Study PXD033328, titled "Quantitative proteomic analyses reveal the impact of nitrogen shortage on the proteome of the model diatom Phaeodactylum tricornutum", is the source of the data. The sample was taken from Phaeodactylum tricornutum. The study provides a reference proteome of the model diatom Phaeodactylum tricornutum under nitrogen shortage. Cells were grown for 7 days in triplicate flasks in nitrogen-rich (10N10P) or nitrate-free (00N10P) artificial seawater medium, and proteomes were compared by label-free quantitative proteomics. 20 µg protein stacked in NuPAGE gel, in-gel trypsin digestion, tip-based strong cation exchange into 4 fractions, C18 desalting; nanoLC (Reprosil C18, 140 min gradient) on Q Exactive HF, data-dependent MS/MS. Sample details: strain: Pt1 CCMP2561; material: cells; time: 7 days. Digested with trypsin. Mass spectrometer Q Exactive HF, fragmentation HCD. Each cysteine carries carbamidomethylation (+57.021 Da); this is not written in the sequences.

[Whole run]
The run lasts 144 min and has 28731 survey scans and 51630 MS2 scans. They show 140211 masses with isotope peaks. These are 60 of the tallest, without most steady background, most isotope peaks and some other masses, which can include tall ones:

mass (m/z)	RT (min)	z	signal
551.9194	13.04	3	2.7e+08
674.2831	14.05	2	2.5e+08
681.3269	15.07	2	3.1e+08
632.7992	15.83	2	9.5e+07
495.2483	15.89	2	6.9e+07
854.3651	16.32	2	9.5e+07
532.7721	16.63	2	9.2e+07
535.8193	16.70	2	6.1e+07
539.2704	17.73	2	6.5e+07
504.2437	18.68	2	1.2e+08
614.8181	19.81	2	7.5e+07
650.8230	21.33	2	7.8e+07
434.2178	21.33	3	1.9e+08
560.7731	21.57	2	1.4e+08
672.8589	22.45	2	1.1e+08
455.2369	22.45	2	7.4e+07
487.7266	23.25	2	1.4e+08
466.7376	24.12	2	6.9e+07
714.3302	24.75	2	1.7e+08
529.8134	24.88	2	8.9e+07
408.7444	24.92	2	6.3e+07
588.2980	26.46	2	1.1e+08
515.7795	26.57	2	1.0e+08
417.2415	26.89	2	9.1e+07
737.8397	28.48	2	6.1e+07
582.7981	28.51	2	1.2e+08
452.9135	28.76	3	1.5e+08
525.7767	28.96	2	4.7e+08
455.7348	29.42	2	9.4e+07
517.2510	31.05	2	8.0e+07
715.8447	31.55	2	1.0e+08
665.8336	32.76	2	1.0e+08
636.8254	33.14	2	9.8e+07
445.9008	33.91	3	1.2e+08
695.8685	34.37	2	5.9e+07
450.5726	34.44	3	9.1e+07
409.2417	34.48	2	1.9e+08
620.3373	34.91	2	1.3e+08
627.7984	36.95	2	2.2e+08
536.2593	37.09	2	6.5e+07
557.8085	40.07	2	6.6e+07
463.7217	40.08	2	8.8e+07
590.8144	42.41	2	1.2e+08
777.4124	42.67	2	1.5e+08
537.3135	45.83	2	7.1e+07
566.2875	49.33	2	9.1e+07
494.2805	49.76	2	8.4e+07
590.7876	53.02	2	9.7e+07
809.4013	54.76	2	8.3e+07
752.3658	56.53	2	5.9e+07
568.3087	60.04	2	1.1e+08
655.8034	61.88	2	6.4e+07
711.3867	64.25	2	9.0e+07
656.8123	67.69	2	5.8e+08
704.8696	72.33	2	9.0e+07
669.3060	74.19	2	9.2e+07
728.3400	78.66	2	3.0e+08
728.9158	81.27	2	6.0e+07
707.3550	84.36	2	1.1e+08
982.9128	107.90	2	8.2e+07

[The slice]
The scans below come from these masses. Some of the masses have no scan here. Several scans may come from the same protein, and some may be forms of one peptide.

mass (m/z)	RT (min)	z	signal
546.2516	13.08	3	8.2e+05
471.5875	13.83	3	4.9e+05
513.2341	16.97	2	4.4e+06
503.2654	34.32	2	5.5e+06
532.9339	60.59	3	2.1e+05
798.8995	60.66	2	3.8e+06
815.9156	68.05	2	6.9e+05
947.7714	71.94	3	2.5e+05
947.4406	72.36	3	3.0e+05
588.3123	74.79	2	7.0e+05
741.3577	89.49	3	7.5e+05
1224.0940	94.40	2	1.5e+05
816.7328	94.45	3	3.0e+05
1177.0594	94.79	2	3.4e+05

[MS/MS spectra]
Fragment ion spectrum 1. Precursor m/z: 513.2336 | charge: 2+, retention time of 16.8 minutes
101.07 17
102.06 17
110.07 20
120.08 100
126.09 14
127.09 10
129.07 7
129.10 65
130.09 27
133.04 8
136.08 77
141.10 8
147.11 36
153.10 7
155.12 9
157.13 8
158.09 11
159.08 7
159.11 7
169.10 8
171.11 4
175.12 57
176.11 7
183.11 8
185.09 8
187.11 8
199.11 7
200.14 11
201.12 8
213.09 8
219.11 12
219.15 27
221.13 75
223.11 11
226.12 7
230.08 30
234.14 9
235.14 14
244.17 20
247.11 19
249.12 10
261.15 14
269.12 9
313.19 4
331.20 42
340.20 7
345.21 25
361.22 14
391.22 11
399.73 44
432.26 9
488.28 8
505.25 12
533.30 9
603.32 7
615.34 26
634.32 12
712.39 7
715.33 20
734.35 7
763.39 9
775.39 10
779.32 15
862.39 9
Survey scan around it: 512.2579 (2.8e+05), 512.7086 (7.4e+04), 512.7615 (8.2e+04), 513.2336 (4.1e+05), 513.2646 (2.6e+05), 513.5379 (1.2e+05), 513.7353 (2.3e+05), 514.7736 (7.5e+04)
Annotation: 147.11 = y1 +K, 234.14 = y2 +S, 331.20 = y3 +P, 779.32 = y7, 129.10 = y1-H2O, 130.09 = y1-NH3, 313.19 = y3-H2O, 715.33 = y7-CH4SO, 862.39 = y8-CH4SO, 219.15 = a2, 102.06 = immonium E, 120.08 = immonium F
Candidates: {"VFGEM[+15.9949]DPSK": 0.99}
Source protein: a variant or close relative of Triosephosphate isomerase/glyceraldehyde-3-phosphate dehydrogenase (TPI-GapC3, Q9LE93)

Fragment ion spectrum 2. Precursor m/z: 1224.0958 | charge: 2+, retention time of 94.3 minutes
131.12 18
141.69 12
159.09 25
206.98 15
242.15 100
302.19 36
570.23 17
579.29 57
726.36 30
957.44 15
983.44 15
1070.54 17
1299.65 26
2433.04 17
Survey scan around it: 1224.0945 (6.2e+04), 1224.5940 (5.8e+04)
Annotation: 579.29 = y5, 726.36 = y6 +F, 1070.54 = y10, 242.15 = b2 +IQ, 159.09 = immonium W
Candidates: {"IQWGSAGADYVVESTGVFTTTEK as its M+1 isotope": 0.60}
Source protein: Triosephosphate isomerase/glyceraldehyde-3-phosphate dehydrogenase (TPI-GapC3, Q9LE93), if the peptide is right

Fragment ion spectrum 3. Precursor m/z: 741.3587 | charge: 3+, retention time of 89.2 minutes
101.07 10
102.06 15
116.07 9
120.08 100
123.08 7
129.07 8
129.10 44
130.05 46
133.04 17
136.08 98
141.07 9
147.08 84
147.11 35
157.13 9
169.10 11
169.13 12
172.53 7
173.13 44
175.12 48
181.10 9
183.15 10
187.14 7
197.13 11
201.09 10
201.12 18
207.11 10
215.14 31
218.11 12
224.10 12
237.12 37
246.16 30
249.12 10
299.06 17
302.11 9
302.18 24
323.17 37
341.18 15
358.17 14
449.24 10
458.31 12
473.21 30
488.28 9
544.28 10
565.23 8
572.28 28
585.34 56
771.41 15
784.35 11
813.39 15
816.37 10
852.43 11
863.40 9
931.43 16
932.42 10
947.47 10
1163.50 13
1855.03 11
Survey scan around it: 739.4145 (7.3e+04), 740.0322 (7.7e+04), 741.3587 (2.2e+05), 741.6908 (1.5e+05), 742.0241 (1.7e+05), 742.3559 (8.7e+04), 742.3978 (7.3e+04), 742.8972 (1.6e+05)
Annotation: 175.12 = y1 +R, 246.16 = y2 +A, 488.28 = y4 +LE, 585.34 = y5 +P, 771.41 = y7 +GE, 931.43 = y8 +C, 947.47 = b9, 358.17 = y3-NH3, 207.11 = a2, 101.07 = immonium Q, 102.06 = immonium E, 133.04 = immonium C(cam), 136.08 = immonium Y
Candidates: {"YALDQGLSVIACCGEPLEAR": 0.90}
Source protein: Triosephosphate isomerase/glyceraldehyde-3-phosphate dehydrogenase (TPI-GapC3, Q9LE93)

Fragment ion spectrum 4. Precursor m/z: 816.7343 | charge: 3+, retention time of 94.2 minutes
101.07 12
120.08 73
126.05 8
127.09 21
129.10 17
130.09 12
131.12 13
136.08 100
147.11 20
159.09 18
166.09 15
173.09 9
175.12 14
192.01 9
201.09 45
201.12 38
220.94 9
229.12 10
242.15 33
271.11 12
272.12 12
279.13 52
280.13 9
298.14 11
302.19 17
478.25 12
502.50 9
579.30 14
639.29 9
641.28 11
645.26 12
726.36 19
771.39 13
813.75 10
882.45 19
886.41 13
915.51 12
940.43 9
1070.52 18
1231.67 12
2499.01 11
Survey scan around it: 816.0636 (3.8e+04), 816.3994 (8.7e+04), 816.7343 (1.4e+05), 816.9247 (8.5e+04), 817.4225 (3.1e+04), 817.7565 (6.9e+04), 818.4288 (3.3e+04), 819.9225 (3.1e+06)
Annotation: 147.11 = y1 +K, 478.25 = y4 +TTE, 579.30 = y5 +T, 726.36 = y6 +F, 882.45 = y8 +GV, 1070.52 = y10 +ST, 242.15 = b2 +IQ, 771.39 = b8, 886.41 = b9 +D, 129.10 = y1-H2O, 130.09 = y1-NH3, 201.12 = internal VE-CO, 229.12 = internal VE, 101.07 = immonium Q, 120.08 = immonium F, 136.08 = immonium Y, 159.09 = immonium W
Candidates: {"IQWGSAGADYVVESTGVFTTTEK as its M+2 isotope": 0.90}
Source protein: Triosephosphate isomerase/glyceraldehyde-3-phosphate dehydrogenase (TPI-GapC3, Q9LE93)

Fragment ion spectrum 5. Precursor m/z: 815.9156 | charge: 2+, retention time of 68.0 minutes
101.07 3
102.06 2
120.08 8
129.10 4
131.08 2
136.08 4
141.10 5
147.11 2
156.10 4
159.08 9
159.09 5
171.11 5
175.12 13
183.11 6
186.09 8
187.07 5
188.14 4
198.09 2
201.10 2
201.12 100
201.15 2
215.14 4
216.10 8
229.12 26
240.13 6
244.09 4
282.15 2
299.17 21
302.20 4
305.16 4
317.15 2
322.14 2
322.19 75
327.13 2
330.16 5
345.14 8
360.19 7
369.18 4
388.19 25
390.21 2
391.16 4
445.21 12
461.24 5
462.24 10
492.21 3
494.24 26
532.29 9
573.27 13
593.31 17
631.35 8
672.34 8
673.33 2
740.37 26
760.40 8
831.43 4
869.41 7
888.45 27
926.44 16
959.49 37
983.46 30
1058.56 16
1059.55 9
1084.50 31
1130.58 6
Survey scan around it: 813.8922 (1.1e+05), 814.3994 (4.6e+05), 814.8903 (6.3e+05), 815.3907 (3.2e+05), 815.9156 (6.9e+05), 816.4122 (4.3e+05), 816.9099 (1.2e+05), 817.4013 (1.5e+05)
Annotation: 175.12 = y1 +R, 390.21 = y3 +NT, 461.24 = y4 +A, 532.29 = y5 +A, 631.35 = y6 +V, 760.40 = y7 +E, 831.43 = y8 +A, 888.45 = y9 +G, 959.49 = y10 +A, 1058.56 = y11 +V, 388.19 = b3 +[-17.0265]-QYL, 445.21 = b4 +G, 573.27 = b5 +Q, 672.34 = b6 +V, 983.46 = b10-NH3, 360.19 = a3, 299.17 = internal LGQ, 462.24 = internal YLGQ, 101.07 = immonium Q, 102.06 = immonium E, 136.08 = immonium Y
Candidates: {"[-17.0265]-QYLGQVAGAEVAANTR": 0.99}
Source protein: Triosephosphate isomerase/glyceraldehyde-3-phosphate dehydrogenase (TPI-GapC3, Q9LE93)

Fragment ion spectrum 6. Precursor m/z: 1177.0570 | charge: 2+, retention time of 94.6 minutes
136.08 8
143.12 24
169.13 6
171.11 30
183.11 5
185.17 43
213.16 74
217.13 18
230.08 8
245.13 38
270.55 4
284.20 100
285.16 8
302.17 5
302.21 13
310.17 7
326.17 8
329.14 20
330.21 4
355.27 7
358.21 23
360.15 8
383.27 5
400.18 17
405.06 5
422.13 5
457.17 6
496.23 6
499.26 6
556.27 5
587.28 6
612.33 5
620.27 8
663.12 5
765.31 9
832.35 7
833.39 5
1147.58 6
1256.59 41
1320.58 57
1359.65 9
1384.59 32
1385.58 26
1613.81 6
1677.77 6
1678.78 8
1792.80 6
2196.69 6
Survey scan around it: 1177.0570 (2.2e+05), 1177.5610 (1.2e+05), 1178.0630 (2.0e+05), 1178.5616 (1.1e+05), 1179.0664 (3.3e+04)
Annotation: 310.17 = y2 +YK, 620.27 = y4 +YM[+15.9949], 1384.59 = y10, 213.16 = b2 +IV, 284.20 = b3 +A, 383.27 = b4 +V, 612.33 = b6 +ND, 832.35 = y6-CH4SO, 1320.58 = y10-CH4SO, 1677.77 = y13-CH4SO, 1792.80 = y14-CH4SO, 185.17 = a2, 355.27 = a4, 285.16 = internal AVN, 326.17 = internal PVE, 329.14 = internal VND, 358.21 = internal PFI, 360.15 = internal DPF, 400.18 = internal AVND, 136.08 = immonium Y, 1678.78 = y13-CH4SO M+1
Candidates: {"IVAVNDPFIPVEYM[+15.9949]EYM[+15.9949]YK": 0.90}
Source protein: a variant or close relative of Triosephosphate isomerase/glyceraldehyde-3-phosphate dehydrogenase (TPI-GapC3, Q9LE93)

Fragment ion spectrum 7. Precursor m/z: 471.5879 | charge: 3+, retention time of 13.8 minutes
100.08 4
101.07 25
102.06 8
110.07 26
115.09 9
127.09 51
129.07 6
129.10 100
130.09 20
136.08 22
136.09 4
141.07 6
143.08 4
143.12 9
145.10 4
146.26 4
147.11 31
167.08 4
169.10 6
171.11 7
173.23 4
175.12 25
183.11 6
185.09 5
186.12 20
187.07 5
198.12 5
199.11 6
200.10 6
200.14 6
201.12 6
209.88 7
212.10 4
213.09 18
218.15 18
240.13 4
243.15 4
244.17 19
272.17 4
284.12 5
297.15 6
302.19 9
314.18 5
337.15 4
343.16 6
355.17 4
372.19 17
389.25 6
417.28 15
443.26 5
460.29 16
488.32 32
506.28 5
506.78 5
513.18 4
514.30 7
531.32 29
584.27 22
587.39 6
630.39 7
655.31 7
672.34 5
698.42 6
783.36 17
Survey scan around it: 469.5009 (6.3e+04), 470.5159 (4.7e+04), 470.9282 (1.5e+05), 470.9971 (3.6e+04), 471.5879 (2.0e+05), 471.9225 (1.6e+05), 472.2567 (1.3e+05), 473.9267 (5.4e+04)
Annotation: 147.11 = y1 +K, 218.15 = y2 +A, 389.25 = y3 +K[+43.0058], 460.29 = y4 +A, 531.32 = y5 +A, 630.39 = y6 +V, 186.12 = b2 +GK, 243.15 = b3 +G, 372.19 = b4 +E, 584.27 = b6 +PD, 655.31 = b7 +A, 783.36 = b8 +Q, 129.10 = y1-H2O, 130.09 = y1-NH3, 200.14 = y2-H2O, 201.12 = y2-NH3, 443.26 = y4-NH3, 514.30 = y5-NH3, 169.10 = b2-NH3, 355.17 = b4-NH3, 284.12 = b6-NH3²⁺, 314.18 = internal AAK[+43.0058], 101.07 = immonium Q, 102.06 = immonium E
Candidates: {"GKGEPDAQVAAK[+43.0058]AK": 0.90}
Source protein: Triosephosphate isomerase/glyceraldehyde-3-phosphate dehydrogenase (TPI-GapC3, Q9LE93)

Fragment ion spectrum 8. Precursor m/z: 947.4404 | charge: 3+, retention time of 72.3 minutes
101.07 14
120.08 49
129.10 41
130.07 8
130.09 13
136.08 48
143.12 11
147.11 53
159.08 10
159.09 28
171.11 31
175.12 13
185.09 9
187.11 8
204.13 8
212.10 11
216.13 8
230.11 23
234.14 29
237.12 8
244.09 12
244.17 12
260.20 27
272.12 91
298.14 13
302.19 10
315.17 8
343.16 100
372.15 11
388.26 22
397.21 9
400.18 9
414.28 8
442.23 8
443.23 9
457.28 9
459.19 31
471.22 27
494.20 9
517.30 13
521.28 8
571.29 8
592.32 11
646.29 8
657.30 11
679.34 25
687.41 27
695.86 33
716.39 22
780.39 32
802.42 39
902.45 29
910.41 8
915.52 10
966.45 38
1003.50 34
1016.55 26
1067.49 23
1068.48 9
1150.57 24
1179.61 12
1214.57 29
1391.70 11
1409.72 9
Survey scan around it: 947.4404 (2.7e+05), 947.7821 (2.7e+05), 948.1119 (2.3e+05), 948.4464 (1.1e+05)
Annotation: 147.11 = y1 +K, 260.20 = y2 +L, 521.28 = y4 +NM[+15.9949], 592.32 = y5 +A, 679.34 = y6 +S, 780.39 = y7 +T, 966.45 = y9 +GE, 1067.49 = y10 +T, 1214.57 = y11 +F, 272.12 = b3 +GDV, 343.16 = b4 +A, 442.23 = b5 +V, 129.10 = y1-H2O, 130.09 = y1-NH3, 457.28 = y4-CH4SO, 716.39 = y7-CH4SO, 902.45 = y9-CH4SO, 1003.50 = y10-CH4SO, 1150.57 = y11-CH4SO, 315.17 = a4, 372.15 = internal GAQD, 101.07 = immonium Q, 120.08 = immonium F, 159.09 = immonium W
Candidates: {"GDVAVGAQDVWTQGNGAFTGETSANM[+15.9949]LK": 0.90}
Source protein: Triosephosphate isomerase/glyceraldehyde-3-phosphate dehydrogenase (TPI-GapC3, Q9LE93)

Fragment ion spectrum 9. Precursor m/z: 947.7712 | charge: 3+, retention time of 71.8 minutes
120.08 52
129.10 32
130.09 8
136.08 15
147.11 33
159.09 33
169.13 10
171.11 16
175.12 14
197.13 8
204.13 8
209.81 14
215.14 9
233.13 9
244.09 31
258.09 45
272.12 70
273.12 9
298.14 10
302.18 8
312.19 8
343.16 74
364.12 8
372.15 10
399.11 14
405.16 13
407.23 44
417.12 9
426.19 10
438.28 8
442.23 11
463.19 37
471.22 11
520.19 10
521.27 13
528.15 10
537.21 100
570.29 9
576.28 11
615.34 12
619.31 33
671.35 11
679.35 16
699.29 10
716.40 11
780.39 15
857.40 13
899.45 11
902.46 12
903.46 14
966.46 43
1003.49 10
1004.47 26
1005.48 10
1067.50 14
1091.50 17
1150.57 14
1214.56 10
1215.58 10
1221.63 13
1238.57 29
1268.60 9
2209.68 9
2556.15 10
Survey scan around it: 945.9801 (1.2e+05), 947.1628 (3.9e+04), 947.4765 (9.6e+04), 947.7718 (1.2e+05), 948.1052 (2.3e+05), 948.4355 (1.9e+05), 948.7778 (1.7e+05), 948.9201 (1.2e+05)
Relative to scan 8, the neutral mass is about 0.99 Da heavier. Shared peaks include that scan's b5, y1, y4, y6, y7, y9, y10 and y11.
Annotation: 147.11 = y1 +K, 407.23 = y3 +M[+15.9949]L, 521.27 = y4 +N, 679.35 = y6 +SA, 780.39 = y7 +T, 966.46 = y9 +GE, 1067.50 = y10 +T, 1214.56 = y11 +F, 857.40 = y25³⁺, 272.12 = b3 +GDV, 343.16 = b4 +A, 442.23 = b5 +V, 570.29 = b7 +GA, 129.10 = y1-H2O, 130.09 = y1-NH3, 615.34 = y6-CH4SO, 902.46 = y9-CH4SO, 1150.57 = y11-CH4SO, 1268.60 = y12-NH3, 244.09 = internal N[+0.9840]GA, 372.15 = internal GAQD, 120.08 = immonium F, 159.09 = immonium W, 903.46 = y9-CH4SO M+1
Candidates: {"GDVAVGAQDVWTQGN[+0.9840]GAFTGETSANM[+15.9949]LK": 0.75, "GDVAVGAQDVWTQ[+0.9840]GNGAFTGETSANM[+15.9949]LK": 0.05}
Source protein: Triosephosphate isomerase/glyceraldehyde-3-phosphate dehydrogenase (TPI-GapC3, Q9LE93), if the peptide is right

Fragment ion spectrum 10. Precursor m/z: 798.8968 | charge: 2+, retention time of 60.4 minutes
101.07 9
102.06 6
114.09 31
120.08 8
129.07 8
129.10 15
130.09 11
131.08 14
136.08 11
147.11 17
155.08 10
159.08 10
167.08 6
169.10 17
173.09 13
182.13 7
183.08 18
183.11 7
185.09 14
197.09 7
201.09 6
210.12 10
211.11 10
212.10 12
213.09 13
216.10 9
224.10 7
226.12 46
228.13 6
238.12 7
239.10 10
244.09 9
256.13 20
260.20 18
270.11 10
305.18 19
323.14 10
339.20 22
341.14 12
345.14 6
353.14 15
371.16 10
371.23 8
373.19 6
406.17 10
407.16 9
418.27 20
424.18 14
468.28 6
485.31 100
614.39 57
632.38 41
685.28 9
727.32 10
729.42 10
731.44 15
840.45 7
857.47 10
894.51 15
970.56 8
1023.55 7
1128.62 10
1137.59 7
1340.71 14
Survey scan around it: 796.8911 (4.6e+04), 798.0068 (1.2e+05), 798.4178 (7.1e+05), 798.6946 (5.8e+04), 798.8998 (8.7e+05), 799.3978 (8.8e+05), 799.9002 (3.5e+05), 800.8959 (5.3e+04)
Annotation: 147.11 = y1 +K, 260.20 = y2 +I, 485.31 = y4 +PQ, 632.38 = y5 +F, 731.44 = y6 +V, 894.51 = y7 +Y, 1023.55 = y8 +E, 1137.59 = y9 +N, 201.09 = b2 +EA, 129.10 = y1-H2O, 130.09 = y1-NH3, 371.23 = y3-NH3, 468.28 = y4-NH3, 183.08 = b2-H2O, 341.14 = b4-H2O, 685.28 = b7-H2O, 102.06 = a1, 173.09 = a2, 339.20 = internal PQI, 345.14 = internal TNE, 373.19 = internal FPQ, 407.16 = internal NEY, 101.07 = immonium Q, 120.08 = immonium F, 136.08 = immonium Y
Candidates: {"EAGTTNEYVFPQIK": 0.99}
Source protein: Triosephosphate isomerase/glyceraldehyde-3-phosphate dehydrogenase (TPI-GapC3, Q9LE93)

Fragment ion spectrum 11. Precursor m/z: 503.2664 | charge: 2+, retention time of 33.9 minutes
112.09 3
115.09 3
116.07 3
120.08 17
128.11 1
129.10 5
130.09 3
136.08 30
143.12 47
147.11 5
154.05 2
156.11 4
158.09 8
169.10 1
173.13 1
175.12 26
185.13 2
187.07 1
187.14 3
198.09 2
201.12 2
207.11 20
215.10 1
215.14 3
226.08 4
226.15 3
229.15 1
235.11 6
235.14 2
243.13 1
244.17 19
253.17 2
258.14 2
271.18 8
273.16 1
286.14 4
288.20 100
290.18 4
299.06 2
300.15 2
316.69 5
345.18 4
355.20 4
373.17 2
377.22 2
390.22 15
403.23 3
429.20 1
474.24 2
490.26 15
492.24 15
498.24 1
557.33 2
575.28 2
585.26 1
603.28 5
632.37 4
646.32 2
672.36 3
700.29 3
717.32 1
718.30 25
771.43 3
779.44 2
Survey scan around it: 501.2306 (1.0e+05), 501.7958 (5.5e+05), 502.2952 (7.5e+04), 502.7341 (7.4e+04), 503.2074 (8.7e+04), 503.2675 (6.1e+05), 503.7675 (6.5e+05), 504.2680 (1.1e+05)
Annotation: 147.11 = y1 +K, 244.17 = y2 +P, 557.33 = y5 +ALE, 672.36 = y6 +D, 771.43 = y7 +V, 235.11 = b2 +AY, 129.10 = y1-H2O, 130.09 = y1-NH3, 226.15 = y2-H2O, 355.20 = y3-H2O, 207.11 = a2, 286.14 = internal VDA, 300.15 = internal DAL, 429.20 = internal DALE, 136.08 = immonium Y
Candidates: {"AYVDALEPK": 0.99}
Source protein: Triosephosphate isomerase/glyceraldehyde-3-phosphate dehydrogenase (TPI-GapC3, Q9LE93)

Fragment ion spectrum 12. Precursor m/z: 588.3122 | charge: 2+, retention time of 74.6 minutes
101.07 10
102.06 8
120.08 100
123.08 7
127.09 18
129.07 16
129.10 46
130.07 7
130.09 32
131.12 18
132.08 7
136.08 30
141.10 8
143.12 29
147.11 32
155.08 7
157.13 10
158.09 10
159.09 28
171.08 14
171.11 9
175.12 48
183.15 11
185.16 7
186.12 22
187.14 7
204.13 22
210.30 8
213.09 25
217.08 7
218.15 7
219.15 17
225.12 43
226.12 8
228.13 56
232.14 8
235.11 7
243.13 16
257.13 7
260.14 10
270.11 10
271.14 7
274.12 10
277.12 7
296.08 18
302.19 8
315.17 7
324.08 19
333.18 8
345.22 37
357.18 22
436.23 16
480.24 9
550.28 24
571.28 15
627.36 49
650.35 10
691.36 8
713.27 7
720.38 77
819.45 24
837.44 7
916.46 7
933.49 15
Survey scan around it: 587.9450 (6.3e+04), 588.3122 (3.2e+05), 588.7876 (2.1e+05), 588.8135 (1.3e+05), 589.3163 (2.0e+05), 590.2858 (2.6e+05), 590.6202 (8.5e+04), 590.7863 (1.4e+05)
Annotation: 175.12 = y1 +R, 232.14 = y2 +G, 436.23 = y4 +GF, 550.28 = y5 +N, 720.38 = y7 +GI, 819.45 = y8 +V, 933.49 = y9 +N, 243.13 = b2 +[+42.0106]-SI, 357.18 = b3 +N, 158.09 = y1-NH3, 916.46 = y9-NH3, 225.12 = b2-H2O, 102.06 = a1, 271.14 = internal NVG, 120.08 = immonium F
Candidates: {"[+42.0106]-SINVGINGFGR": 0.99}
Source protein: a variant or close relative of Triosephosphate isomerase/glyceraldehyde-3-phosphate dehydrogenase (TPI-GapC3, Q9LE93)

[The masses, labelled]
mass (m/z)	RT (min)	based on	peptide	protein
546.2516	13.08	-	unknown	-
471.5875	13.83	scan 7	GKGEPDAQVAAK[+43.0058]AK	TPI-GapC3
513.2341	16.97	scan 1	VFGEM[+15.9949]DPSK	a variant or close relative of TPI-GapC3
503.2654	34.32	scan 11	AYVDALEPK	TPI-GapC3
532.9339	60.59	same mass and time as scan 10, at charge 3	EAGTTNEYVFPQIK	TPI-GapC3
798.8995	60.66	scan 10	EAGTTNEYVFPQIK	TPI-GapC3
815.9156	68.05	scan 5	[-17.0265]-QYLGQVAGAEVAANTR	TPI-GapC3
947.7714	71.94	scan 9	GDVAVGAQDVWTQGN[+0.9840]GAFTGETSANM[+15.9949]LK (uncertain)	TPI-GapC3, if the peptide is right
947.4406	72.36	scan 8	GDVAVGAQDVWTQGNGAFTGETSANM[+15.9949]LK	TPI-GapC3
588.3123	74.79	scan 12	[+42.0106]-SINVGINGFGR	a variant or close relative of TPI-GapC3
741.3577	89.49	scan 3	YALDQGLSVIACCGEPLEAR	TPI-GapC3
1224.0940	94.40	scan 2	IQWGSAGADYVVESTGVFTTTEK as its M+1 isotope (uncertain)	TPI-GapC3, if the peptide is right
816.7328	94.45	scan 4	IQWGSAGADYVVESTGVFTTTEK as its M+2 isotope	TPI-GapC3
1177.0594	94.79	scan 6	IVAVNDPFIPVEYM[+15.9949]EYM[+15.9949]YK	a variant or close relative of TPI-GapC3

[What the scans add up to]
- Scans 1, 3, 4, 5, 6, 7, 8, 10, 11 and 12: 10 peptides of Triosephosphate isomerase/glyceraldehyde-3-phosphate dehydrogenase (TPI-GapC3, Q9LE93) or of its close relatives. Scans 2 and 9 may belong here too.